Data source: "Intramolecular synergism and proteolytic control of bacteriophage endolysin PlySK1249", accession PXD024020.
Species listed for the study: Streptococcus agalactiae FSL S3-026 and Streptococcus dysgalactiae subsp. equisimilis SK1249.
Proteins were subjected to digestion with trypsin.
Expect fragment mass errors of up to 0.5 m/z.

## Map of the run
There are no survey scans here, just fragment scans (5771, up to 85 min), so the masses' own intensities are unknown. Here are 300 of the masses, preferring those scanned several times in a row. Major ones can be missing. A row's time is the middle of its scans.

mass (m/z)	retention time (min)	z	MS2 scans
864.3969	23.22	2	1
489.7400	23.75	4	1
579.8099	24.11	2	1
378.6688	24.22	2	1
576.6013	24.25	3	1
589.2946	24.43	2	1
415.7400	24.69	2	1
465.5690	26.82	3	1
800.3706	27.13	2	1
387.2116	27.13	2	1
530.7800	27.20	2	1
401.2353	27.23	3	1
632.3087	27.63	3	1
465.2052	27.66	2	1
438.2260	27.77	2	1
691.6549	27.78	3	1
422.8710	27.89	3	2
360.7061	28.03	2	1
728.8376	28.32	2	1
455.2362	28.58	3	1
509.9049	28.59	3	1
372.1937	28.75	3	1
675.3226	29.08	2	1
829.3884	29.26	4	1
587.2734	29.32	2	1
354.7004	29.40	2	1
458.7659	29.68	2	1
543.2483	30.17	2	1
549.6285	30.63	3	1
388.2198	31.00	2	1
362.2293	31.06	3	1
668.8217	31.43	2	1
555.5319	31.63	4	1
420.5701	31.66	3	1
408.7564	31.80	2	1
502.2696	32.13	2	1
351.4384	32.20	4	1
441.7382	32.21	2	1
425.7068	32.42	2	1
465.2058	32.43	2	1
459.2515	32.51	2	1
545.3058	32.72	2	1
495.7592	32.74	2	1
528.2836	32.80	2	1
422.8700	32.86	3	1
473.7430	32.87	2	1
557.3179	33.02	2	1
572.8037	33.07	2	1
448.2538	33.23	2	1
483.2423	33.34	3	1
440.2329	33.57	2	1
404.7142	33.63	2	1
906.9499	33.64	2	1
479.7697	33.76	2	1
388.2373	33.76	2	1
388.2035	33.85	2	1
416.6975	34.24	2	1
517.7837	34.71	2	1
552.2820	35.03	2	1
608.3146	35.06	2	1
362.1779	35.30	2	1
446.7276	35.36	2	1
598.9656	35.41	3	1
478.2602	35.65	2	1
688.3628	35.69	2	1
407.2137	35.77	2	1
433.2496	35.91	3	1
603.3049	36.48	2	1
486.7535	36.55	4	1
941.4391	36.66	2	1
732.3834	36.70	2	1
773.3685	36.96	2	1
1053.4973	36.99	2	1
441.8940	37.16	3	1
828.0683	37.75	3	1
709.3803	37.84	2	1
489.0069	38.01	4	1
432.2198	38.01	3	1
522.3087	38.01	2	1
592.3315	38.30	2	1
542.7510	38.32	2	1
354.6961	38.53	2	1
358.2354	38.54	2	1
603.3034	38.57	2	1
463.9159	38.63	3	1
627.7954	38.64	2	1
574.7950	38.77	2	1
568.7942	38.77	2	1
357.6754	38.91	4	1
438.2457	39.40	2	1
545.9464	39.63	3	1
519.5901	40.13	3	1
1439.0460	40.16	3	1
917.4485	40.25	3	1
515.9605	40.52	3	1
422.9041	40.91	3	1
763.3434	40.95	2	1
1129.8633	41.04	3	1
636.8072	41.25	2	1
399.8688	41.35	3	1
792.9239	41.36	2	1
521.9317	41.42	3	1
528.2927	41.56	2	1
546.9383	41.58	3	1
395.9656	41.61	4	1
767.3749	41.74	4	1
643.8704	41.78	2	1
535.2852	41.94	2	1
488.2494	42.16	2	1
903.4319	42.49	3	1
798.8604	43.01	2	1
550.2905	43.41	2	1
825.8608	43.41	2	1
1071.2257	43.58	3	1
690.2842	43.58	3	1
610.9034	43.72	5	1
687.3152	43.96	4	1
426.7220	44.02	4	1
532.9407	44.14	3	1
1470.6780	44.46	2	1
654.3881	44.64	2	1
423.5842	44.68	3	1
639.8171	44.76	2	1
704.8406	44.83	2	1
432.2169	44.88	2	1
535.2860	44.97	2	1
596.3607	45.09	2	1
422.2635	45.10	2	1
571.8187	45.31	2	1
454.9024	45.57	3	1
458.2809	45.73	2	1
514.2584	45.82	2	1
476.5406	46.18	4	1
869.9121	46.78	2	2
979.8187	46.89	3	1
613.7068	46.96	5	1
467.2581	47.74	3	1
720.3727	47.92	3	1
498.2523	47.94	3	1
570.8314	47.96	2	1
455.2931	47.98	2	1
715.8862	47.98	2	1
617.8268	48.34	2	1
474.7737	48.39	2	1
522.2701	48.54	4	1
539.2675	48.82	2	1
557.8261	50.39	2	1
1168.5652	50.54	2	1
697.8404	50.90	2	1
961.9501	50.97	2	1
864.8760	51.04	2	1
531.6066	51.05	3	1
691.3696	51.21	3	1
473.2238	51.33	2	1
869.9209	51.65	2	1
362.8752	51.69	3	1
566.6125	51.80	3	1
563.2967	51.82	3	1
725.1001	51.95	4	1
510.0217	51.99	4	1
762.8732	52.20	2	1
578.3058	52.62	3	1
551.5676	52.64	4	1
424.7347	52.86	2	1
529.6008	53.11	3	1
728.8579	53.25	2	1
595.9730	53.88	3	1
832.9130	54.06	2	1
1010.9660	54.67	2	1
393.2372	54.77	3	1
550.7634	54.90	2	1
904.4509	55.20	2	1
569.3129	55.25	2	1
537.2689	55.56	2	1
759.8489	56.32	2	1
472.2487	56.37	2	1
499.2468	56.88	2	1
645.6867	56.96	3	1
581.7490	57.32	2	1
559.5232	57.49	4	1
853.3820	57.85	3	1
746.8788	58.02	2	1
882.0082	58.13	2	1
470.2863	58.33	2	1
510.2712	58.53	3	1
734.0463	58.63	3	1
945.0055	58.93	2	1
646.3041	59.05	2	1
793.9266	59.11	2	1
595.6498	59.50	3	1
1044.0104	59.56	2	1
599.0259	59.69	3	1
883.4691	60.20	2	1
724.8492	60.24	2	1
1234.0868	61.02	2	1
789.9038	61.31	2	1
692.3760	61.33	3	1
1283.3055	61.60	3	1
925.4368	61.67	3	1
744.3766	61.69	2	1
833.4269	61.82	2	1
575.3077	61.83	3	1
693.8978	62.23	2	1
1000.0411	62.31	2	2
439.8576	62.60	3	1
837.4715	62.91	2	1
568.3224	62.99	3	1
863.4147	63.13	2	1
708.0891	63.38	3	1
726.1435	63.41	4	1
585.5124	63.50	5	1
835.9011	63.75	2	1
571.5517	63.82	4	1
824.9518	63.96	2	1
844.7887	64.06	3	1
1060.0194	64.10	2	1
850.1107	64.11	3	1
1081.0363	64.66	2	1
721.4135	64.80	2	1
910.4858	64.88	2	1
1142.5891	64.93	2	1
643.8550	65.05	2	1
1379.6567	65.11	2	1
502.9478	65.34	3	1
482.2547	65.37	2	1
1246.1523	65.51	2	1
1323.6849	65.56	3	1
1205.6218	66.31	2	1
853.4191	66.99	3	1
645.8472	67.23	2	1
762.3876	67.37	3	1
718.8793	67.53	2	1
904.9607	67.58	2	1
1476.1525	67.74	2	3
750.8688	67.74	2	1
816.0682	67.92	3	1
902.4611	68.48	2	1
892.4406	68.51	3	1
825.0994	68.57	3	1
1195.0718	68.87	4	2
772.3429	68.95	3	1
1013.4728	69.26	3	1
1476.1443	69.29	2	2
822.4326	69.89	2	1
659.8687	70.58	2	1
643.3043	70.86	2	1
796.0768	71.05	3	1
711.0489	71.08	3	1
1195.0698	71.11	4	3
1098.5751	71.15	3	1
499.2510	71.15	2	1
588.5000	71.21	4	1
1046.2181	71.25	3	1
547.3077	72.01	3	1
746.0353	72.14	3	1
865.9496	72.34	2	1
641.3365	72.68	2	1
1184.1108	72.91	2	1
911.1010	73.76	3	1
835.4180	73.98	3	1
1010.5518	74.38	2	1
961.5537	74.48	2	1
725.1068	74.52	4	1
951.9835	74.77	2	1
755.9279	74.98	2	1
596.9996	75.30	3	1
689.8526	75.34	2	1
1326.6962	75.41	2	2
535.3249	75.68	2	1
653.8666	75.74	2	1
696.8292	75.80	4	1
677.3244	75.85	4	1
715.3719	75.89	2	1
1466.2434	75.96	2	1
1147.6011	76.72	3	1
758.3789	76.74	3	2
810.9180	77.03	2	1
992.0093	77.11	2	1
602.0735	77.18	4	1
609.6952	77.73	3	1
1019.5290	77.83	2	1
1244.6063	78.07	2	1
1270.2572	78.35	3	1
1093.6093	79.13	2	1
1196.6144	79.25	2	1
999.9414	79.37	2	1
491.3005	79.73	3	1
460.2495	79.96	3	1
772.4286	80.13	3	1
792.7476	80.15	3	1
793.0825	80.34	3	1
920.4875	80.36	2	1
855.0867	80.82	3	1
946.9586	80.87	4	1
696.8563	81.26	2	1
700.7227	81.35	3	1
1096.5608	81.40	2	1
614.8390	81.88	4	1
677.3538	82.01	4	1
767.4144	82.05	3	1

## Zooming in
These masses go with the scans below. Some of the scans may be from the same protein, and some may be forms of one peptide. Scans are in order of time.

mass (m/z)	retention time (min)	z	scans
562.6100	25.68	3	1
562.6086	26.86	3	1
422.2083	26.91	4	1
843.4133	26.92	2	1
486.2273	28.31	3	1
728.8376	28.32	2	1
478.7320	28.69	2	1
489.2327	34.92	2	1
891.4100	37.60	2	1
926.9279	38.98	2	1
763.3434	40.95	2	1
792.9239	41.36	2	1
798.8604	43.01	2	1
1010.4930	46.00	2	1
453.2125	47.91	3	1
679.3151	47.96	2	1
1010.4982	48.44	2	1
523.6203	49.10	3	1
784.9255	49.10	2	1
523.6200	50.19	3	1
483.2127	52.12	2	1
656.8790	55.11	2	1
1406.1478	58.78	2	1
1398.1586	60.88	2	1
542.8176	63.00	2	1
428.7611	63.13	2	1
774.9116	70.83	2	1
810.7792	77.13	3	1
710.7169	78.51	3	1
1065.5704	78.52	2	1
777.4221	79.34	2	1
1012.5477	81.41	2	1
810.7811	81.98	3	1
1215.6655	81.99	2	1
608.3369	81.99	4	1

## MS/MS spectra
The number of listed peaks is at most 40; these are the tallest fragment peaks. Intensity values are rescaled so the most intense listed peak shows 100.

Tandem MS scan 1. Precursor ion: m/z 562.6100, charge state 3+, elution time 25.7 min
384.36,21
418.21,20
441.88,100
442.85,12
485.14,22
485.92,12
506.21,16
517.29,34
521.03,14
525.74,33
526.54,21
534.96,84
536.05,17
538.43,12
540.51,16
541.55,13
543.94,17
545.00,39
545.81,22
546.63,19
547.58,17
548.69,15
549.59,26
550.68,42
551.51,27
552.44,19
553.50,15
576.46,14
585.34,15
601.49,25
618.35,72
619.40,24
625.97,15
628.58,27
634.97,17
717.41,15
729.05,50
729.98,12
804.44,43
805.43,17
Candidates:
* TKAEHEADSVTVQDR (99%)
Source protein: Stress response regulator gls24 homolog (NCTC8181_02143, A0A0H1V561)
Matched peaks:
441.88  b8 2+
534.96  b10 2+
618.35  y5
729.05  y13 2+
804.44  y7
517.29  y4
619.40  y5 M+1
485.14  b9 2+
384.36  b7 2+
418.21  y3
805.43  y7 M+1
634.97  b12 2+
585.34  b11 2+
717.41  y6

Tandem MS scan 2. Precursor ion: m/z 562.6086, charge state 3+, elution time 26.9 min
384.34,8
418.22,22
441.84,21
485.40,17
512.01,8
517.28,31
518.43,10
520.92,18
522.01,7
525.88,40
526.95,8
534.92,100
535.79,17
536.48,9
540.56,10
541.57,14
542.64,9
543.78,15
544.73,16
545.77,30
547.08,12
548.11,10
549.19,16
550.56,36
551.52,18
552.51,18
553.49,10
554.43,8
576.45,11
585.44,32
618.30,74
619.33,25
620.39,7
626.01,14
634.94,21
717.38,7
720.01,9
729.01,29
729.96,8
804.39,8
The same precursor as scan 1. Shared peaks include scan 1's b11 2+, b12 2+, y3, y4, y5, y6, y7 and y13 2+.
Candidates:
* TKAEHEADSVTVQDR (99%)
Source protein: Stress response regulator gls24 homolog (NCTC8181_02143, A0A0H1V561)
Matched peaks:
534.92  b10 2+
618.30  y5
525.88  b10-H2O 2+
585.44  b11 2+
517.28  y4
729.01  y13 2+
619.33  y5 M+1
418.22  y3
441.84  b8 2+
634.94  b12 2+
485.40  b9 2+
549.19  b5-H2O
518.43  y4 M+1
384.34  b7 2+
804.39  y7
717.38  y6

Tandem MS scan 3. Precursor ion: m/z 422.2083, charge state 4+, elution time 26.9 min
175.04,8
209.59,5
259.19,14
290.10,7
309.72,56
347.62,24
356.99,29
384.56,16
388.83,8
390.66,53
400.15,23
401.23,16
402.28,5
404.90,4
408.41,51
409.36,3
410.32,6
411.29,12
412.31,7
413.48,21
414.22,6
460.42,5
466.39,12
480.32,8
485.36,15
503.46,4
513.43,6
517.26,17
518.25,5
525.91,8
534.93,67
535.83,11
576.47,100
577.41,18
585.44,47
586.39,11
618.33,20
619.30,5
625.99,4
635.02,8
The same neutral mass as scan 2, at another charge and at about the same time. Shared peaks include scan 2's b9 2+, b10 2+, b11 2+, b12 2+, y4 and y5.
Candidates:
* TKAEHEADSVTVQDR (99%)
Source protein: Stress response regulator gls24 homolog (NCTC8181_02143, A0A0H1V561)
Matched peaks:
576.47  b11-H2O 2+
534.93  b10 2+
309.72  y5 2+
390.66  b11 3+
585.44  b11 2+
356.99  b10 3+
400.15  y3-H2O
618.33  y5
517.26  y4
485.36  b9 2+
259.19  y4 2+
466.39  b13 3+
525.91  b10-H2O 2+
175.04  y1
635.02  b12 2+
290.10  y2
619.30  y5 M+1
518.25  y4 M+1
209.59  y3 2+

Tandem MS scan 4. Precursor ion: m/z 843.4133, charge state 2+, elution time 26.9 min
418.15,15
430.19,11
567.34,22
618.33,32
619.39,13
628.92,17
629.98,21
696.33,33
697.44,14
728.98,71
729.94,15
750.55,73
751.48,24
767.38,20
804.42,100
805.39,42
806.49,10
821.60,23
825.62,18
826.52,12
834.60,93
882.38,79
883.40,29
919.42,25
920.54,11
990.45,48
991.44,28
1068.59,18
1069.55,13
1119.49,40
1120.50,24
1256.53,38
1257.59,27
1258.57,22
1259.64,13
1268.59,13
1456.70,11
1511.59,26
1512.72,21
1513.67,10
The same neutral mass as scan 1, at another charge. Shared peaks include scan 1's y3, y5, y7 and y13 2+.
Candidates:
* TKAEHEADSVTVQDR (99%)
Source protein: Stress response regulator gls24 homolog (NCTC8181_02143, A0A0H1V561)
Matched peaks:
804.42  y7
834.60  parent-H2O 2+
882.38  b8
728.98  y13 2+
990.45  y9
805.39  y7 M+1
1119.49  y10
1256.53  y11
696.33  b6
618.33  y5
883.40  b8 M+1
991.44  y9 M+1
1257.59  y11 M+1
1511.59  b14
919.42  y8
1120.50  y10 M+1
567.34  b5
1512.72  b14 M+1
767.38  b7
1068.59  b10
628.92  y11 2+
418.15  y3
697.44  b6 M+1
1268.59  b12
1069.55  b10 M+1
619.39  y5 M+1
430.19  b4
920.54  y8 M+1
1456.70  y13

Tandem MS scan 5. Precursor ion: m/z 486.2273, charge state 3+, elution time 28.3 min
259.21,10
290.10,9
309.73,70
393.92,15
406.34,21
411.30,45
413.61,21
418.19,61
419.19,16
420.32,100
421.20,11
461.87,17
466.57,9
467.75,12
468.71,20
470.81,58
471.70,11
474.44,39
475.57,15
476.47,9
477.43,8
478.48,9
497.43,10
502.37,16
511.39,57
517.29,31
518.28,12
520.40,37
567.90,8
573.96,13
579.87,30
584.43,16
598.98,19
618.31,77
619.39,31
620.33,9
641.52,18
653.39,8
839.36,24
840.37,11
Relative to scan 2, the neutral mass is about 229.14 Da lighter. Shared peaks include that scan's y3, y4 and y5. Moved by the same mass, divided by the ion's charge: that scan's b10 2+ to 420.32 (b8 2+ here), b11 2+ to 470.81 (b9 2+ here), b12 2+ to 520.40 (b10 2+ here).
Candidates:
* AEHEADSVTVQDR (99%)
Source protein: Stress response regulator gls24 homolog (NCTC8181_02143, A0A0H1V561)
Matched peaks:
420.32  b8 2+
618.31  y5
309.73  y5 2+
418.19  y3
470.81  b9 2+
511.39  b10-H2O 2+
411.30  b8-H2O 2+
520.40  b10 2+
517.29  y4
619.39  y5 M+1
839.36  b8
461.87  b9-H2O 2+
584.43  b11 2+
419.19  y3 M+1
518.28  y4 M+1
840.37  b8 M+1
259.21  y4 2+
290.10  y2
653.39  b6

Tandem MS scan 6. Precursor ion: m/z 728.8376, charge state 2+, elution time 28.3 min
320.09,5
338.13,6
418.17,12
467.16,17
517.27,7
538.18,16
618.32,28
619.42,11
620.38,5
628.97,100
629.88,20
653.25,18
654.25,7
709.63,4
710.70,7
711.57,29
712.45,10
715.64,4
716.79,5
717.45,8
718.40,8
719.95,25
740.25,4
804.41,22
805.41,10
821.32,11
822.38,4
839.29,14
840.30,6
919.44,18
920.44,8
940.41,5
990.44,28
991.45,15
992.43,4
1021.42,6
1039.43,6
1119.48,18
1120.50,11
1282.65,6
Same neutral mass as scan 5, in a different charge state and at about the same time. Shared peaks include scan 5's b6, b8, y3, y4 and y5.
Candidates:
* AEHEADSVTVQDR (99%)
Source protein: Stress response regulator gls24 homolog (NCTC8181_02143, A0A0H1V561)
Matched peaks:
628.97  y11 2+
618.32  y5
990.44  y9
719.95  parent-H2O 2+
804.41  y7
919.44  y8
653.25  b6
1119.48  y10
467.16  b4
538.18  b5
991.45  y9 M+1
839.29  b8
418.17  y3
619.42  y5 M+1
821.32  b8-H2O
1120.50  y10 M+1
805.41  y7 M+1
717.45  y6
920.44  y8 M+1
517.27  y4
654.25  b6 M+1
338.13  b3
1039.43  b10
840.30  b8 M+1
1021.42  b10-H2O
1282.65  b12
940.41  b9
320.09  b3-H2O
822.38  b8-H2O M+1
740.25  b7

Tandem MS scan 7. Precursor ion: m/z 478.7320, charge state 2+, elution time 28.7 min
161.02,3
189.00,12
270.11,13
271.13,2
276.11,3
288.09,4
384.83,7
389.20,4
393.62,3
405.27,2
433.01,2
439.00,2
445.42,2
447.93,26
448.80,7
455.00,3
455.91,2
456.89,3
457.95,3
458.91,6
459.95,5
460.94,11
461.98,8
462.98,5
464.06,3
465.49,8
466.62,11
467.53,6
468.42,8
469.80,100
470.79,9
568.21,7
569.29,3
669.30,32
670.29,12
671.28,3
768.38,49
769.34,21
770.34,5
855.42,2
Candidates:
* TSVTYEEK (99%)
Source protein: Stress response regulator gls24 homolog (NCTC8181_02143, A0A0H1V561)
Matched peaks:
469.80  parent-H2O 2+
768.38  y6
669.30  y5
769.34  y6 M+1
270.11  b3-H2O
670.29  y5 M+1
189.00  b2
568.21  y4
384.83  y6 2+
389.20  b4
288.09  b3
569.29  y4 M+1
161.02  a2
276.11  y2
405.27  y3
855.42  y7

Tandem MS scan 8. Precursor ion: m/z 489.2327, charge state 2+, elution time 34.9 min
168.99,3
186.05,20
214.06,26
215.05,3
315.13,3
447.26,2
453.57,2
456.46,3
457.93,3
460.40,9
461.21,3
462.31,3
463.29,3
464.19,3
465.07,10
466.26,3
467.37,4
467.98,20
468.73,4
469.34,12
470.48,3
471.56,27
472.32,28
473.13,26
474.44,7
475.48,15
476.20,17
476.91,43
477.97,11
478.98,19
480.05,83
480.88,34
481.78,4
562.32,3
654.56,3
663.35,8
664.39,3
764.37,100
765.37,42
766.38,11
Candidates: none found

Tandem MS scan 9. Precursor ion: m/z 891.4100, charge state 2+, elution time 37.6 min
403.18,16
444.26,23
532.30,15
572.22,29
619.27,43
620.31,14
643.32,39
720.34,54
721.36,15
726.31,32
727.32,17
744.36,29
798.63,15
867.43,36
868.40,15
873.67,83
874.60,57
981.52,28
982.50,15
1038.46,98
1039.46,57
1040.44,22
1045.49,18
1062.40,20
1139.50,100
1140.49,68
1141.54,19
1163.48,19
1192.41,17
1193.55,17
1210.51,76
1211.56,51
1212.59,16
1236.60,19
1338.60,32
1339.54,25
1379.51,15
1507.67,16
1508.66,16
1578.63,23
Candidates:
* VSDAAQATGNFTSEQAGK (90%)
Source protein: Stress response regulator gls24 homolog (NCTC8181_02143, A0A0H1V561)
Matched peaks:
1139.50  y11
1038.46  y10
1210.51  y12
1140.49  y11 M+1
1039.46  y10 M+1
720.34  y7
1211.56  y12 M+1
619.27  y6
643.32  b7
867.43  y8
726.31  b8-H2O
1338.60  y13
572.22  b6
744.36  b8
981.52  y9
1339.54  y13 M+1
444.26  b5
1578.63  b16
1062.40  b11
1163.48  b12
1045.49  b11-NH3
403.18  y4
1507.67  b15
1508.66  b15 M+1
1379.51  b14
532.30  y5
798.63  y16 2+
721.36  y7 M+1
868.40  y8 M+1
982.50  y9 M+1
620.31  y6 M+1

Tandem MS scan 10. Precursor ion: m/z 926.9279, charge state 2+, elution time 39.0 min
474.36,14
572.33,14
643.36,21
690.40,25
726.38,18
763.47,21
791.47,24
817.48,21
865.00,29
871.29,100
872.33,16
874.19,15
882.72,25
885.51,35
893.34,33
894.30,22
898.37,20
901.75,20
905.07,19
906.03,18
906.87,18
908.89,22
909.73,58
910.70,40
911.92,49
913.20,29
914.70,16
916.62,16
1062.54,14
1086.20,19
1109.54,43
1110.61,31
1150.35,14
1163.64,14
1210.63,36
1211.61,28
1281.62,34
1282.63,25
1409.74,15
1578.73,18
Relative to scan 9, the neutral mass is about 71.04 Da heavier. The peaks in common include that scan's b6, b7, b11, b12 and b16. Shifted by that mass: scan 9's y4 to 474.36 (y5 here), y6 to 690.40 (y7 here), y7 to 791.47 (y8 here), y10 to 1109.54 (y11 here), y11 to 1210.63 (y12 here).
Candidates:
* VSDAAQATGNFTSEQAGKA (90%)
Source protein: Stress response regulator gls24 homolog (NCTC8181_02143, A0A0H1V561)
Matched peaks:
1109.54  y11
1210.63  y12
1281.62  y13
1110.61  y11 M+1
1211.61  y12 M+1
1282.63  y13 M+1
690.40  y7
791.47  y8
643.36  b7
898.37  b10-NH3
726.38  b8-H2O
1578.73  b16
1409.74  y14
474.36  y5
572.33  b6
1163.64  b12
1062.54  b11

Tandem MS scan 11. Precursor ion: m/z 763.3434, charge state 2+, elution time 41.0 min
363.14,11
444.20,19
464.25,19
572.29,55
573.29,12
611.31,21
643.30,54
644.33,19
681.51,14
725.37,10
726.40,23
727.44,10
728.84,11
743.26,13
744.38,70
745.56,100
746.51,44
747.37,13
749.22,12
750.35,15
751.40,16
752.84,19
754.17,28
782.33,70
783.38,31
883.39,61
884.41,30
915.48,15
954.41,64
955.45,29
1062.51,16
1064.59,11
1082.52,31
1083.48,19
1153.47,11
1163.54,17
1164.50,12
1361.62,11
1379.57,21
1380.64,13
Compared with scan 9, the neutral mass is about 256.13 Da lighter. Shared peaks include scan 9's b5, b6, b7, b8, b11, b12 and b14. Moved by the same mass: that scan's y6 to 363.14 (y3 here), y7 to 464.25 (y4 here), y8 to 611.31 (y5 here), y9 to 725.37 (y6 here), y10 to 782.33 (y7 here).
Candidates:
* VSDAAQATGNFTSEQ (99%)
Source protein: Stress response regulator gls24 homolog (NCTC8181_02143, A0A0H1V561)
Matched peaks:
744.38  b8
782.33  y7
954.41  y9
883.39  y8
572.29  b6
643.30  b7
783.38  y7 M+1
1082.52  y10
884.41  y8 M+1
955.45  y9 M+1
754.17  parent-H2O 2+
726.40  b8-H2O
611.31  y5
1379.57  b14
444.20  b5
1083.48  y10 M+1
464.25  y4
644.33  b7 M+1
1163.54  b12
1062.51  b11
915.48  b10
1380.64  b14 M+1
573.29  b6 M+1
1164.50  b12 M+1
1153.47  y11
363.14  y3
1361.62  b14-H2O
727.44  b8-H2O M+1
725.37  y6

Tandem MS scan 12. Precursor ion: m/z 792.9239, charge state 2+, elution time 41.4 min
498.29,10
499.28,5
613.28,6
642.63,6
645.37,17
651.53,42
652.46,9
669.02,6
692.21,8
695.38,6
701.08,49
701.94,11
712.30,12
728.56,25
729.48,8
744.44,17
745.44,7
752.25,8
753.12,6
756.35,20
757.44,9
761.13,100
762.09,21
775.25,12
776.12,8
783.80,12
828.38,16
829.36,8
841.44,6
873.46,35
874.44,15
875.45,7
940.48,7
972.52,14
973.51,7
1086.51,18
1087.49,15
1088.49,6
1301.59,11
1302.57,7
Candidates:
* AIVSQNVEVM(ox)THLK (99%)
Source protein: Stress response regulator gls24 homolog (NCTC8181_02143, A0A0H1V561)
Matched peaks:
701.08  y12 2+
651.53  y11 2+
873.46  y7
1086.51  y9
645.37  y5
744.44  y6
874.44  y7 M+1
972.52  y8
712.30  b7
783.80  parent-H2O 2+
1301.59  y11
498.29  y4
745.44  y6 M+1
973.51  y8 M+1
940.48  b9
1302.57  y11 M+1
695.38  b7-NH3
613.28  b6
841.44  b8
499.28  b5

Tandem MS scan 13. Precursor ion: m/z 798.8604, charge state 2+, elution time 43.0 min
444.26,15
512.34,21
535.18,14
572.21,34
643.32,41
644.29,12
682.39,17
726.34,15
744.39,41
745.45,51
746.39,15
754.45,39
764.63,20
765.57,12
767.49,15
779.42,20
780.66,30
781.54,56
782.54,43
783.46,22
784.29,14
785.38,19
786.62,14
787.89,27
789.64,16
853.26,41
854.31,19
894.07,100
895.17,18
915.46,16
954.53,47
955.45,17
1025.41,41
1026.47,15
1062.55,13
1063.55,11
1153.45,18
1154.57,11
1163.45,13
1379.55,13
Compared with scan 11, the neutral mass is about 71.03 Da heavier. Recurring here: scan 11's b5, b6, b7, b8, b10, b11, b12 and b14. Shifted by that mass: that scan's y4 to 535.18 (y5 here), y5 to 682.39 (y6 here), y7 to 853.26 (y8 here), y8 to 954.53 (y9 here), y9 to 1025.41 (y10 here).
Candidates:
* VSDAAQATGNFTSEQA (99%)
Source protein: Stress response regulator gls24 homolog (NCTC8181_02143, A0A0H1V561)
Matched peaks:
954.53  y9
1025.41  y10
853.26  y8
744.39  b8
643.32  b7
572.21  b6
779.42  y7-NH3
854.31  y8 M+1
1153.45  y11
955.45  y9 M+1
682.39  y6
915.46  b10
1026.47  y10 M+1
444.26  b5
726.34  b8-H2O
535.18  y5
1062.55  b11
1163.45  b12
1379.55  b14
644.29  b7 M+1
1063.55  b11 M+1
1154.57  y11 M+1

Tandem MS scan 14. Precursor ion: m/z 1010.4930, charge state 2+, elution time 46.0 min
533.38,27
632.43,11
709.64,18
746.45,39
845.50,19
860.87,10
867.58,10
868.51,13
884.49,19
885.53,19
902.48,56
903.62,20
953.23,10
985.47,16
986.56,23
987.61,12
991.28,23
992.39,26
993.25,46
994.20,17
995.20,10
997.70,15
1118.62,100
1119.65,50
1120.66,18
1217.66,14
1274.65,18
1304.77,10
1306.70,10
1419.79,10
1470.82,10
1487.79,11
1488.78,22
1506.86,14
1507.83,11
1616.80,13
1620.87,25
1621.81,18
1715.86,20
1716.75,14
Candidates:
* NSVVNSDSVTDGVNVEVGTK (99%)
Source protein: Stress response regulator gls24 homolog (NCTC8181_02143, A0A0H1V561)
Matched peaks:
1118.62  y11
902.48  b9 or y9
1119.65  y11 M+1
746.45  y7
533.38  y5
1620.87  y16
986.56  b10-NH3
1488.78  y15-H2O
1715.86  b17
845.50  y8
884.49  b9-H2O or y9-H2O
1274.65  b13
1621.81  y16 M+1
985.47  b10-H2O
1217.66  y12
1716.75  b17 M+1
1506.86  y15
1616.80  b16
987.61  b10-NH3 M+1
632.43  y6
1507.83  y15 M+1
1487.79  b15
1304.77  y13
1470.82  b15-NH3
1419.79  y14

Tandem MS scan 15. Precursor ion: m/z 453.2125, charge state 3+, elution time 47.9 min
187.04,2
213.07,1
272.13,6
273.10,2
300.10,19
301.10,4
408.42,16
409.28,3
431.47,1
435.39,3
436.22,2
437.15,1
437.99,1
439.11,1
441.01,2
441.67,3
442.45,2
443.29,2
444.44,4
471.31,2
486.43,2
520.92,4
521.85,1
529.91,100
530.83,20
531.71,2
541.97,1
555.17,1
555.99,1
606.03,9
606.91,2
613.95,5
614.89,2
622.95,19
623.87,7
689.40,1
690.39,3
Candidates:
* LWSYEHMYTK (98%)
Source protein: Phosphate-binding protein PstS 1 (pstS1, Q8E5K2)
Matched peaks:
529.91  y8 2+
300.10  b2
622.95  y9 2+
408.42  b6 2+
606.03  b9 2+
272.13  a2
613.95  y9-H2O 2+
486.43  y7 2+

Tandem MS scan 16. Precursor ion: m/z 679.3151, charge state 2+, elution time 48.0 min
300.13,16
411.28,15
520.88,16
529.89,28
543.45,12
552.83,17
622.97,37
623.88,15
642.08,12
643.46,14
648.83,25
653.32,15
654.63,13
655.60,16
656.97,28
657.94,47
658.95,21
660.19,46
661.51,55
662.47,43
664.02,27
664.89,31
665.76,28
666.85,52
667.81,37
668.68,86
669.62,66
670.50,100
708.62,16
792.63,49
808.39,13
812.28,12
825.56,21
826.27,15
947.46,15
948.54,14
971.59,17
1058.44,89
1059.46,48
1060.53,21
Same neutral mass as scan 15, at another charge and at about the same time. Shared peaks include that scan's b2, y8 2+ and y9 2+.
Candidates:
* LWSYEHMYTK (98%)
Source protein: Phosphate-binding protein PstS 1 (pstS1, Q8E5K2)
Matched peaks:
670.50  parent-H2O 2+
1058.44  y8
1059.46  y8 M+1
622.97  y9 2+
529.89  y8 2+
971.59  y7
300.13  b2
411.28  y3
947.46  b7
808.39  y6

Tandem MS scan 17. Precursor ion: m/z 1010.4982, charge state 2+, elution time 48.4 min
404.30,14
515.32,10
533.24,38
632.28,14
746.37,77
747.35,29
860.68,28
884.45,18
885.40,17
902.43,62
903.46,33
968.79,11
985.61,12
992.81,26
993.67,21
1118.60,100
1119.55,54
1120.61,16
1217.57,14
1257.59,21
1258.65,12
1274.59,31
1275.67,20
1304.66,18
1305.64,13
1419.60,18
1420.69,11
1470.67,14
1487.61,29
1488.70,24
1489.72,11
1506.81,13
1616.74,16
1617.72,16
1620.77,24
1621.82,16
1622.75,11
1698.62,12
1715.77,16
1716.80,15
Same precursor as scan 14, but 2 min later. Shared peaks include that scan's y6, y7, y11, y12, y13, y14, y15 and y16.
Candidates:
* NSVVNSDSVTDGVNVEVGTK (99%)
Source protein: Stress response regulator gls24 homolog (NCTC8181_02143, A0A0H1V561)
Matched peaks:
1118.60  y11
746.37  y7
902.43  b9 or y9
1119.55  y11 M+1
533.24  y5
1274.59  b13
747.35  y7 M+1
1487.61  b15
860.68  y17 2+
1620.77  y16
1257.59  b13-NH3
1275.67  b13 M+1
1304.66  y13
884.45  y9-H2O or b9-H2O
1419.60  y14
1616.74  b16
1715.77  b17
1617.72  b16 M+1
1621.82  y16 M+1
1716.80  b17 M+1
404.30  y4
1470.67  b15-NH3
1217.57  y12
632.28  y6
1506.81  y15
1305.64  y13 M+1
1258.65  b13-NH3 M+1
1420.69  y14 M+1
515.32  y5-H2O

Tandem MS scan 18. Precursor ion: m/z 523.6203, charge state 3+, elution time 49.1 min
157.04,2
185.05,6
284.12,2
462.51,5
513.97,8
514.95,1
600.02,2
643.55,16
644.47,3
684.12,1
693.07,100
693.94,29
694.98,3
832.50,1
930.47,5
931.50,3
Candidates:
* AIVSQNVEVMTHLK (60%)
Source protein: Stress response regulator gls24 homolog (NCTC8181_02143, A0A0H1V561), if the peptide is right
Matched peaks:
693.07  y12 2+
643.55  y11 2+
185.05  b2
157.04  a2
284.12  b3

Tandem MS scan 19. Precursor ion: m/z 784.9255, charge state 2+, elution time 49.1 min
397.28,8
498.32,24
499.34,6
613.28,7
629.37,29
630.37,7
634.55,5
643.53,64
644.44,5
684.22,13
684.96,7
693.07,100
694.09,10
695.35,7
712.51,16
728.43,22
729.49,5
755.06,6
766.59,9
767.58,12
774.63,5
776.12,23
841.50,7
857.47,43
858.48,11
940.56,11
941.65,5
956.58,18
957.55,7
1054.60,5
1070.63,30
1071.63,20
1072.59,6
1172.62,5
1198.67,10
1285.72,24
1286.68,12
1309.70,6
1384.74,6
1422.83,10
Compared with scan 12, this peptide measures about 16.00 Da lighter. The peaks in common include scan 12's b5, b6, b7, b8, b9 and y4. Moved by the same mass: that scan's y5 to 629.37, y6 to 728.43, y7 to 857.47, y8 to 956.58, y9 to 1070.63.
Candidates:
* AIVSQNVEVMTHLK (99%)
Source protein: Stress response regulator gls24 homolog (NCTC8181_02143, A0A0H1V561)
Matched peaks:
693.07  y12 2+
643.53  y11 2+
857.47  y7
1070.63  y9
629.37  y5
498.32  y4
1285.72  y11
776.12  parent-H2O 2+
728.43  y6
1071.63  b10
956.58  y8
712.51  b7
1286.68  y11 M+1
940.56  b9
858.48  y7 M+1
1422.83  b13
1198.67  y10
397.28  y3
841.50  b8
613.28  b6
957.55  y8 M+1
695.35  b7-NH3
630.37  y5 M+1
1309.70  b12
499.34  b5
1384.74  y12
1072.59  b10 M+1
729.49  y6 M+1
634.55  y11-H2O 2+
1054.60  b10-NH3
941.65  b9 M+1
1172.62  b11

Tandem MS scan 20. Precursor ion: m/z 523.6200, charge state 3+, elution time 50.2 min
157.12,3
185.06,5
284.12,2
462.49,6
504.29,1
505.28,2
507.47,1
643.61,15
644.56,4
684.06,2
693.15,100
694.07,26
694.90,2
Candidates:
* AIVSQNVEVMTHLK (60%)
Source protein: Stress response regulator gls24 homolog (NCTC8181_02143, A0A0H1V561), if the peptide is right
Matched peaks:
693.15  y12 2+
643.61  y11 2+
185.06  b2
157.12  a2
284.12  b3

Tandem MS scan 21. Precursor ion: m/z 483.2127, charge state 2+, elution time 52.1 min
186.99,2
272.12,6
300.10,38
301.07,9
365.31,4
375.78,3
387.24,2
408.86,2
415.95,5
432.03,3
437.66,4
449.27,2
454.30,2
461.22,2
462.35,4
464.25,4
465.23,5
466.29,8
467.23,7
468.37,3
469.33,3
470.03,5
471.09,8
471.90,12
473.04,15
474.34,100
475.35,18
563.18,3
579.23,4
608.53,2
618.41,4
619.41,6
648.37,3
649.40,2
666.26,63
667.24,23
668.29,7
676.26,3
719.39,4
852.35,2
Compared with scan 16, the neutral mass is about 392.20 Da lighter. The peaks in common include that scan's b2. Shifted by that mass: that scan's y6 to 415.95 (y3 here), y7 to 579.23 (y4 here), y8 to 666.26 (y5 here).
Candidates:
* LWSYEHM (98%)
Source protein: Phosphate-binding protein PstS 1 (pstS1, Q8E5K2)
Matched peaks:
474.34  parent-H2O 2+
666.26  y5
300.10  b2
667.24  y5 M+1
272.12  a2
415.95  y3
579.23  y4
852.35  y6
387.24  b3

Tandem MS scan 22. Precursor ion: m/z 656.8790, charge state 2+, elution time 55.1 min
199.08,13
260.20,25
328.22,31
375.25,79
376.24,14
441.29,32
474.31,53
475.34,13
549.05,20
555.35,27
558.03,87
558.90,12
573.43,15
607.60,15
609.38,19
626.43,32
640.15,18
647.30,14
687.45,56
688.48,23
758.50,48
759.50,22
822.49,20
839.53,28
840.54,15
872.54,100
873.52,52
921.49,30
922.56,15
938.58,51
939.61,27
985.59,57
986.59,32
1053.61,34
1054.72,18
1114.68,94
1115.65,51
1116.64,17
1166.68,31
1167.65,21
Candidates:
* VVELNANVVDIK (99%)
Source protein: Stress response regulator gls24 homolog (NCTC8181_02143, A0A0H1V561)
Matched peaks:
872.54  y8
1114.68  y10
558.03  y10 2+
375.25  y3
985.59  y9
687.45  y6
474.31  y4
873.52  y8 M+1
1115.65  y10 M+1
938.58  b9
758.50  y7
1053.61  b10
986.59  y9 M+1
441.29  b4
626.43  b6
328.22  b3
1166.68  b11
839.53  b8
939.61  b9 M+1
555.35  b5
260.20  y2
688.48  y6 M+1
759.50  y7 M+1
1167.65  b11 M+1
822.49  b8-NH3
549.05  y10-H2O 2+
609.38  b6-NH3
1054.72  b10 M+1
840.54  b8 M+1
607.60  y11 2+
573.43  y5
376.24  y3 M+1
199.08  b2
475.34  y4 M+1

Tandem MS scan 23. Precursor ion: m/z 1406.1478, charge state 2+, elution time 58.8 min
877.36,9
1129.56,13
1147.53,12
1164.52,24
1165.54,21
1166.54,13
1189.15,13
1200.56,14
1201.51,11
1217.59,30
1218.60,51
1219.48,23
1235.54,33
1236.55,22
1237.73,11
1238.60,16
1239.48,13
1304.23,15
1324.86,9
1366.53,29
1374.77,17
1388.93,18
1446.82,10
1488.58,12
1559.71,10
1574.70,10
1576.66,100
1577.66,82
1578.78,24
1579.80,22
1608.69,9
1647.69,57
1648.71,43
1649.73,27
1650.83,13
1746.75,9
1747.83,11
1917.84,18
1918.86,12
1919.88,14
Candidates:
* ATFDNTIMGNVAPIQSQEQDSNGM(ox)VK (90%)
Source protein: Phosphate-binding protein PstS 1 (pstS1, Q8E5K2)
Matched peaks:
1576.66  y14
1577.66  y14 M+1
1647.69  y15
1218.60  b12-NH3
1648.71  y15 M+1
1235.54  b12
1217.59  b12-H2O
1366.53  y12
1164.52  b11
1219.48  b12-NH3 M+1
1236.55  b12 M+1
1165.54  b11 M+1
1917.84  y18 or b18
1238.60  y11
1239.48  y11 M+1
1189.15  y22 2+
1147.53  b11-NH3
1747.83  y16 M+1
1559.71  y14-NH3
1746.75  y16
877.36  b8-NH3 or y8-NH3

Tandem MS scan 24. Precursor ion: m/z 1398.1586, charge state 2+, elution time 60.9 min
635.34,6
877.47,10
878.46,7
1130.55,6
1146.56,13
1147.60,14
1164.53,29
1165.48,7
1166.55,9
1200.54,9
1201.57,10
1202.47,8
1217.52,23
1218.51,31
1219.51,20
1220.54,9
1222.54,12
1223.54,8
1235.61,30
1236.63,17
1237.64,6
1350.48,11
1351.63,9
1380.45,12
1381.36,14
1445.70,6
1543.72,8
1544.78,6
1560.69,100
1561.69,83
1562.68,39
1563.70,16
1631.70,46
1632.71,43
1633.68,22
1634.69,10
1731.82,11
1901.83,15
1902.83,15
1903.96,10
Relative to scan 23, this peptide measures about 15.98 Da lighter. Shared peaks include that scan's b11 and b12. Shifted by that mass: scan 23's y11 to 1222.54, y12 to 1350.48, y14 to 1560.69, y15 to 1631.70.
Candidates:
* ATFDNTIMGNVAPIQSQEQDSNGMVK (90%)
Source protein: Phosphate-binding protein PstS 1 (pstS1, Q8E5K2)
Matched peaks:
1560.69  y14
1561.69  y14 M+1
1631.70  y15
1632.71  y15 M+1
1218.51  b12-NH3
1235.61  b12
1164.53  b11
1217.52  b12-H2O
1219.51  b12-NH3 M+1
1236.63  b12 M+1
1901.83  y18
1902.83  y18 M+1
1147.60  b11-NH3
1146.56  b11-H2O
1222.54  y11
1350.48  y12
877.47  b8-NH3
1351.63  y12 M+1
1543.72  y14-NH3
1223.54  y11 M+1
1165.48  b11 M+1
1544.78  y14-NH3 M+1
1445.70  b14
635.34  y6

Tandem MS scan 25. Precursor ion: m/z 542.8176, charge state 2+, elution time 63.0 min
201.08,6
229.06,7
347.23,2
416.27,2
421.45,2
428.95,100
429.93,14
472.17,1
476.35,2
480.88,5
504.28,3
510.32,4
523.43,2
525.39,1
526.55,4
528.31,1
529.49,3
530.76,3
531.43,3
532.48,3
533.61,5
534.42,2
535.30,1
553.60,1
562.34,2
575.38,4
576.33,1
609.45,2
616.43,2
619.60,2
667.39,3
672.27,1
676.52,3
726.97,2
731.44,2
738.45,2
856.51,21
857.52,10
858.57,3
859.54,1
Candidates:
* DIPAIVESIK (90%)
Source protein: Stress response regulator gls24 homolog (NCTC8181_02143, A0A0H1V561)
Matched peaks:
428.95  y8 2+
856.51  y8
857.52  y8 M+1
229.06  b2
201.08  a2
575.38  y5
510.32  b5
576.33  y5 M+1

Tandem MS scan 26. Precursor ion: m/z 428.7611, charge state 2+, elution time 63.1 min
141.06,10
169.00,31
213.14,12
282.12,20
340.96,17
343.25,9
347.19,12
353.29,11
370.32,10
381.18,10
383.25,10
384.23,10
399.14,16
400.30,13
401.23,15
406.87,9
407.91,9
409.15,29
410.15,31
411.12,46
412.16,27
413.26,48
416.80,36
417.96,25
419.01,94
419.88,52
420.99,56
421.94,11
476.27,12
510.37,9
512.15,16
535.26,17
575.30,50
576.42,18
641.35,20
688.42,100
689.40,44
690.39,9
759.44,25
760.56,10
Candidates:
* PAIVESIK (99%)
Source protein: Stress response regulator gls24 homolog (NCTC8181_02143, A0A0H1V561)
Matched peaks:
688.42  y6
575.30  y5
689.40  y6 M+1
169.00  b2
759.44  y7
282.12  b3
576.42  y5 M+1
347.19  y3
476.27  y4
760.56  y7 M+1
141.06  a2
381.18  b4
510.37  b5

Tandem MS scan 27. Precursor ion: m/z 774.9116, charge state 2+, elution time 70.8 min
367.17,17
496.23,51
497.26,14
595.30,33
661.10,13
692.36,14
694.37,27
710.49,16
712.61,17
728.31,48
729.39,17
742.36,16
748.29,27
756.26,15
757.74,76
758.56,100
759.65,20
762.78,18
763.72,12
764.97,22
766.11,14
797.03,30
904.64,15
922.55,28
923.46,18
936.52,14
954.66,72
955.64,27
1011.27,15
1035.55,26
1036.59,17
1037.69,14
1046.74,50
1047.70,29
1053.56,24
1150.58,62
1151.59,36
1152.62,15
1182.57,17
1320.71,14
Candidates:
* EVAVDLDIVVEYGK (99%)
Source protein: Stress response regulator gls24 homolog (NCTC8181_02143, A0A0H1V561)
Matched peaks:
954.66  b9
1150.58  y10
496.23  y4
1151.59  y10 M+1
595.30  y5
922.55  y8
955.64  b9 M+1
694.37  y6
1035.55  y9
1053.56  b10
923.46  y8 M+1
1182.57  b11
1036.59  y9 M+1
367.17  y3
742.36  b7
710.49  y13 2+
497.26  y4 M+1
1320.71  y12
936.52  b9-H2O
661.10  y12 2+

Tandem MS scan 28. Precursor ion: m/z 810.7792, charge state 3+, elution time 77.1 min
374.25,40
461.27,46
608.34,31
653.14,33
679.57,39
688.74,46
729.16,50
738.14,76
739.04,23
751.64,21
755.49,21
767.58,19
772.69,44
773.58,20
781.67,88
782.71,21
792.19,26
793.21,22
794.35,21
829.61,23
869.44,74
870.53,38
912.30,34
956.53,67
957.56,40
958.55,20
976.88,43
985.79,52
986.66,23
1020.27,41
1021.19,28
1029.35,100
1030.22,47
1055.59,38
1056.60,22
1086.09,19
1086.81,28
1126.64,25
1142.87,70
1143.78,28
Candidates:
* IVGHALESVDGLLAVSGGFFSNLK (90%)
Source protein: Stress response regulator gls24 homolog (NCTC8181_02143, A0A0H1V561)
Matched peaks:
1029.35  b21 2+
781.67  b16 2+
738.14  b15 2+
869.44  y8
1142.87  b23 2+
956.53  y9
985.79  b20 2+
461.27  y4
688.74  b14 2+
976.88  y19 2+
957.56  y9 M+1
374.25  y3
679.57  b14-H2O 2+
1055.59  y10
870.53  y8 M+1
912.30  b19 2+
653.14  b13 2+
608.34  y5
1126.64  y11
829.61  b18-H2O 2+
1056.60  y10 M+1
755.49  y6
1086.09  b22 2+

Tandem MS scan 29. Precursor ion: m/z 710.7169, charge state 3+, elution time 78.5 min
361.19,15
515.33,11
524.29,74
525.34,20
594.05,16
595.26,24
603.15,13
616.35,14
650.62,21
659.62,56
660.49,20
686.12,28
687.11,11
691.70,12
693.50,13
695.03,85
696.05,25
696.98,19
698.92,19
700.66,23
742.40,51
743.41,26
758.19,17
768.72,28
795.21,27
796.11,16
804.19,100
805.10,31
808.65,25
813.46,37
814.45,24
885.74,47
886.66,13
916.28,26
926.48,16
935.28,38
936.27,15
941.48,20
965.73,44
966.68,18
Candidates:
* SIVSQTPGAISYLAFAYVDK (90%)
Source protein: Phosphate-binding protein PstS 1 (pstS1, Q8E5K2)
Matched peaks:
804.19  b16 2+
695.03  b14 2+
524.29  y4
659.62  b13 2+
742.40  y6
885.74  b17 2+
965.73  y18 2+
935.28  b18 2+
813.46  y7
768.72  b15 2+
686.12  b14-H2O 2+
916.28  y17 2+
743.41  y6 M+1
808.65  y15 2+
595.26  y5
814.45  y7 M+1
525.34  y4 M+1
758.19  y14 2+
926.48  y8
594.05  b12-H2O 2+
361.19  y3
616.35  b6
603.15  b12 2+
515.33  b5

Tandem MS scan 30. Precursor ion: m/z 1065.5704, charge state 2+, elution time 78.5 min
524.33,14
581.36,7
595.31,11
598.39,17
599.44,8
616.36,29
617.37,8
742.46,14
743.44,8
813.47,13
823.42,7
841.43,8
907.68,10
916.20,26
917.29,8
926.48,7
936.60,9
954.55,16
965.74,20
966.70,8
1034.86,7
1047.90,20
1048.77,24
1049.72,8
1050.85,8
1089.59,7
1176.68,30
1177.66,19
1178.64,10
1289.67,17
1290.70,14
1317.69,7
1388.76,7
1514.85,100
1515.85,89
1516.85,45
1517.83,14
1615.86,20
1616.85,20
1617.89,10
The same neutral mass as scan 29, at another charge and at about the same time. The peaks in common include scan 29's b6, y4, y5, y6, y7, y8, y17 2+ and y18 2+.
Candidates:
* SIVSQTPGAISYLAFAYVDK (90%)
Source protein: Phosphate-binding protein PstS 1 (pstS1, Q8E5K2)
Matched peaks:
1514.85  y14
1515.85  y14 M+1
1176.68  y10
616.36  b6
916.20  y17 2+
1615.86  y15
965.74  y18 2+
1616.85  y15 M+1
1177.66  y10 M+1
1289.67  y11
598.39  b6-H2O
954.55  b10
1290.70  y11 M+1
524.33  y4
742.46  y6
813.47  y7
595.31  y5
936.60  b10-H2O
599.44  b6-H2O M+1
841.43  b9
617.37  b6 M+1
743.44  y6 M+1
1089.59  y9
926.48  y8
1317.69  b13
1388.76  b14
823.42  b9-H2O

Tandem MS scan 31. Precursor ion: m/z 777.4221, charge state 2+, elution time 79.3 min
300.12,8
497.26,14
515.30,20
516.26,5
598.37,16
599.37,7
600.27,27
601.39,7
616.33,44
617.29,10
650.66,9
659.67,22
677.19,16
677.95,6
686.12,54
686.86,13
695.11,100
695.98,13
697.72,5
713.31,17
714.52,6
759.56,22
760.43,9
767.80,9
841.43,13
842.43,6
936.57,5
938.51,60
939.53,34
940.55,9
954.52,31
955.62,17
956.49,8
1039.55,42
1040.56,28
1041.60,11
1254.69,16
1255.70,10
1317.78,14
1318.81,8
Against scan 30, the neutral mass is about 576.30 Da lighter. Shared peaks include scan 30's b6, b10 and b13. Shifted by that mass: that scan's y10 to 600.27 (y5 here), y14 to 938.51 (y9 here), y15 to 1039.55 (y10 here).
Candidates:
* SIVSQTPGAISYLAF (90%)
Source protein: Phosphate-binding protein PstS 1 (pstS1, Q8E5K2)
Matched peaks:
938.51  y9
616.33  b6
1039.55  y10
939.53  y9 M+1
954.52  b10
1040.56  y10 M+1
600.27  y5
515.30  b5
713.31  y6 or b7
955.62  b10 M+1
1254.69  y12
598.37  b6-H2O
1317.78  b13
497.26  b5-H2O
841.43  y8 or b9
1041.60  b11
1255.70  y12 M+1
617.29  b6 M+1
300.12  b3
1318.81  b13 M+1
601.39  y5 M+1
516.26  b5 M+1
936.57  b10-H2O

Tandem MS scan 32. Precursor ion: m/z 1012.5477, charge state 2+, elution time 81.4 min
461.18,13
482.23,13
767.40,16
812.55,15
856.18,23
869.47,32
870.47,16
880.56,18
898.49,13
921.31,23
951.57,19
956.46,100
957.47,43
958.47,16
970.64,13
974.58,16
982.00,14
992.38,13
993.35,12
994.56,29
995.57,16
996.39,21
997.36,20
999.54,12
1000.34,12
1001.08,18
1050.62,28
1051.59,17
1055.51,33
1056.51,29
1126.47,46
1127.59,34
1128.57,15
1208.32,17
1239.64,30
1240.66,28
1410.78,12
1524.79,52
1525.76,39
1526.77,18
Relative to scan 28, the neutral mass is about 406.23 Da lighter. The peaks in common include that scan's y4, y8, y9, y10 and y11.
Candidates:
* ALESVDGLLAVSGGFFSNLK (90%)
Source protein: Stress response regulator gls24 homolog (NCTC8181_02143, A0A0H1V561)
Matched peaks:
956.46  y9
1524.79  y15
1126.47  y11
957.47  y9 M+1
1525.76  y15 M+1
1127.59  y11 M+1
1055.51  y10
869.47  y8
1239.64  y12
1240.66  y12 M+1
1050.62  b11-H2O
856.18  y17 2+
951.57  b10-H2O
880.56  b9-H2O
1051.59  b11-H2O M+1
767.40  b8-H2O
812.55  y16 2+ or y7
461.18  y4
898.49  b9
482.23  b5-H2O

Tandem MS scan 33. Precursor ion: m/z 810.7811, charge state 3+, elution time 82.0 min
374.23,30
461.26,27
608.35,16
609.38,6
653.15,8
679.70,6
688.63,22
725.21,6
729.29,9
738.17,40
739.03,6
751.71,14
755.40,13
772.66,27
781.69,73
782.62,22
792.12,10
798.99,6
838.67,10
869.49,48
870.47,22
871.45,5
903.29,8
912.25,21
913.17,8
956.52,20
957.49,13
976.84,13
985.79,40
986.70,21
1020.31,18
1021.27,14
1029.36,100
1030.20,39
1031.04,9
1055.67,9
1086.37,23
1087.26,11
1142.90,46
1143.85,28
Same precursor as scan 28, but 5 min later. Shared peaks include that scan's b23 2+, y3, y4, y5, y6, y8, y9 and y10.
Candidates:
* IVGHALESVDGLLAVSGGFFSNLK (90%)
Source protein: Stress response regulator gls24 homolog (NCTC8181_02143, A0A0H1V561)
Matched peaks:
1029.36  b21 2+
781.69  b16 2+
869.49  y8
1142.90  b23 2+
738.17  b15 2+
985.79  b20 2+
374.23  y3
772.66  b16-H2O 2+
461.26  y4
1086.37  b22 2+
870.47  y8 M+1
688.63  b14 2+
912.25  b19 2+
956.52  y9
1020.31  b21-H2O 2+
608.35  y5
957.49  y9 M+1
755.40  y6
976.84  y19 2+ or b20-H2O 2+
838.67  b18 2+
1055.67  y10
653.15  b13 2+
609.38  y5 M+1

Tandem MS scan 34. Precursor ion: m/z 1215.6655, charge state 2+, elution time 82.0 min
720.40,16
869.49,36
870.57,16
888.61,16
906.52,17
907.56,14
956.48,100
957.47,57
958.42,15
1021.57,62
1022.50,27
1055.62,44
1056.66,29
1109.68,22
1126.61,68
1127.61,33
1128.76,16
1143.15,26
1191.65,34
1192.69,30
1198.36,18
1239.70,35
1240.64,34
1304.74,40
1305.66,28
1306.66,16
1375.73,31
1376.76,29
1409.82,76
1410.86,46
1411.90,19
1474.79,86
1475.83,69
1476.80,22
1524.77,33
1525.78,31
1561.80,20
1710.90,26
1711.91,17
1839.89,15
The same neutral mass as scan 28, in a different charge state, but 5 min later. Shared peaks include scan 28's y8, y9, y10 and y11.
Candidates:
* IVGHALESVDGLLAVSGGFFSNLK (90%)
Source protein: Stress response regulator gls24 homolog (NCTC8181_02143, A0A0H1V561)
Matched peaks:
956.48  y9
1474.79  b15
1409.82  y14
1475.83  b15 M+1
1126.61  y11
1021.57  b10
957.47  y9 M+1
1410.86  y14 M+1
1055.62  y10
1304.74  b13
869.49  y8
1239.70  y12
1240.64  y12 M+1
1191.65  b12
1127.61  y11 M+1
1524.77  y15
1375.73  b14
1525.78  y15 M+1
1192.69  b12 M+1
1376.76  b14 M+1
1056.66  y10 M+1
1305.66  b13 M+1
1022.50  b10 M+1
1710.90  y17
1109.68  y22 2+ or y11-NH3
1561.80  b16
906.52  b9
1711.91  y17 M+1
870.57  y8 M+1
888.61  b9-H2O
720.40  b7
1839.89  y18

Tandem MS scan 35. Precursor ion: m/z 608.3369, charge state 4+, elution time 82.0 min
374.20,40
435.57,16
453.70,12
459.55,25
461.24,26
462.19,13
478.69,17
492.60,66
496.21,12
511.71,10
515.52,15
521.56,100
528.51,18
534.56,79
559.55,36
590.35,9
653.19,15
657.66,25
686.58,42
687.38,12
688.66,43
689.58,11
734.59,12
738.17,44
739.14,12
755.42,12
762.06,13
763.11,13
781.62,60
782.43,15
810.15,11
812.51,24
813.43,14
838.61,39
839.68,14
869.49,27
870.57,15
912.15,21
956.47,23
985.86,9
The same neutral mass as scan 28, in a different charge state, but 5 min later. Recurring here: scan 28's b16 2+, b19 2+, b20 2+, y3, y4, y6, y8 and y9.
Candidates:
* IVGHALESVDGLLAVSGGFFSNLK (90%)
Source protein: Stress response regulator gls24 homolog (NCTC8181_02143, A0A0H1V561)
Matched peaks:
781.62  b16 2+
738.17  b15 2+
688.66  b14 2+
374.20  y3
838.61  b18 2+
869.49  y8
461.24  y4
812.51  y7 or y16 2+
956.47  y9
912.15  b19 2+
528.51  y10 2+
653.19  b13 2+
870.57  y8 M+1
763.11  y15 2+
755.42  y6
453.70  b9 2+
810.15  b17 2+
985.86  b20 2+
590.35  y5-H2O

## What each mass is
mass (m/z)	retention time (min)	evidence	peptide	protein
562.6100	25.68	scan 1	TKAEHEADSVTVQDR	Stress response regulator gls24 homolog (A0A0H1V561)
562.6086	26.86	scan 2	TKAEHEADSVTVQDR	Stress response regulator gls24 homolog (A0A0H1V561)
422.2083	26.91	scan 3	TKAEHEADSVTVQDR	Stress response regulator gls24 homolog (A0A0H1V561)
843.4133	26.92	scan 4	TKAEHEADSVTVQDR	Stress response regulator gls24 homolog (A0A0H1V561)
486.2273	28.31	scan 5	AEHEADSVTVQDR	Stress response regulator gls24 homolog (A0A0H1V561)
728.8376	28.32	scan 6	AEHEADSVTVQDR	Stress response regulator gls24 homolog (A0A0H1V561)
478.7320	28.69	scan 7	TSVTYEEK	Stress response regulator gls24 homolog (A0A0H1V561)
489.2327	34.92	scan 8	unlabelled	-
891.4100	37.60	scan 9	VSDAAQATGNFTSEQAGK	Stress response regulator gls24 homolog (A0A0H1V561)
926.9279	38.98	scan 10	VSDAAQATGNFTSEQAGKA	Stress response regulator gls24 homolog (A0A0H1V561)
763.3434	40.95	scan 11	VSDAAQATGNFTSEQ	Stress response regulator gls24 homolog (A0A0H1V561)
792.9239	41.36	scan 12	AIVSQNVEVM(ox)THLK	Stress response regulator gls24 homolog (A0A0H1V561)
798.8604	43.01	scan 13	VSDAAQATGNFTSEQA	Stress response regulator gls24 homolog (A0A0H1V561)
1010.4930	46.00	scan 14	NSVVNSDSVTDGVNVEVGTK	Stress response regulator gls24 homolog (A0A0H1V561)
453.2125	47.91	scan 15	LWSYEHMYTK	pstS1
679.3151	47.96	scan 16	LWSYEHMYTK	pstS1
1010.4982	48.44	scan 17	NSVVNSDSVTDGVNVEVGTK	Stress response regulator gls24 homolog (A0A0H1V561)
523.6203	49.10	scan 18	AIVSQNVEVMTHLK (uncertain)	Stress response regulator gls24 homolog (A0A0H1V561), if the peptide is right
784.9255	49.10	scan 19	AIVSQNVEVMTHLK	Stress response regulator gls24 homolog (A0A0H1V561)
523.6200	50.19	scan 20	AIVSQNVEVMTHLK (uncertain)	Stress response regulator gls24 homolog (A0A0H1V561), if the peptide is right
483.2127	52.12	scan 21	LWSYEHM	pstS1
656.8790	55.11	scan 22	VVELNANVVDIK	Stress response regulator gls24 homolog (A0A0H1V561)
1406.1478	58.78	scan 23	ATFDNTIMGNVAPIQSQEQDSNGM(ox)VK	pstS1
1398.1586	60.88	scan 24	ATFDNTIMGNVAPIQSQEQDSNGMVK	pstS1
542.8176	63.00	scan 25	DIPAIVESIK	Stress response regulator gls24 homolog (A0A0H1V561)
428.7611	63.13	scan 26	PAIVESIK	Stress response regulator gls24 homolog (A0A0H1V561)
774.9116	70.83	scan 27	EVAVDLDIVVEYGK	Stress response regulator gls24 homolog (A0A0H1V561)
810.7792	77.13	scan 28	IVGHALESVDGLLAVSGGFFSNLK	Stress response regulator gls24 homolog (A0A0H1V561)
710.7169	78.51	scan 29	SIVSQTPGAISYLAFAYVDK	pstS1
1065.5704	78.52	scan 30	SIVSQTPGAISYLAFAYVDK	pstS1
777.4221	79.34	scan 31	SIVSQTPGAISYLAF	pstS1
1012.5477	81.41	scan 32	ALESVDGLLAVSGGFFSNLK	Stress response regulator gls24 homolog (A0A0H1V561)
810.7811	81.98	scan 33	IVGHALESVDGLLAVSGGFFSNLK	Stress response regulator gls24 homolog (A0A0H1V561)
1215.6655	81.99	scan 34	IVGHALESVDGLLAVSGGFFSNLK	Stress response regulator gls24 homolog (A0A0H1V561)
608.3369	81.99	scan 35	IVGHALESVDGLLAVSGGFFSNLK	Stress response regulator gls24 homolog (A0A0H1V561)

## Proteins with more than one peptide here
- Scans 1, 2, 3, 4, 5, 6, 7, 9, 10, 11, 12, 13, 14, 17, 19, 22, 25, 26, 27, 28, 32, 33, 34 and 35: 15 peptides of Stress response regulator gls24 homolog (NCTC8181_02143, A0A0H1V561). These scans cover residues 10-17 and 22-149 of its 183 residues. Scans 18 and 20 may belong here too.
- Scans 15, 16, 21, 23, 24, 29, 30 and 31: 5 peptides of Phosphate-binding protein PstS 1 (pstS1, Q8E5K2). These scans cover residues 162-207 and 231-240 of its 288 residues.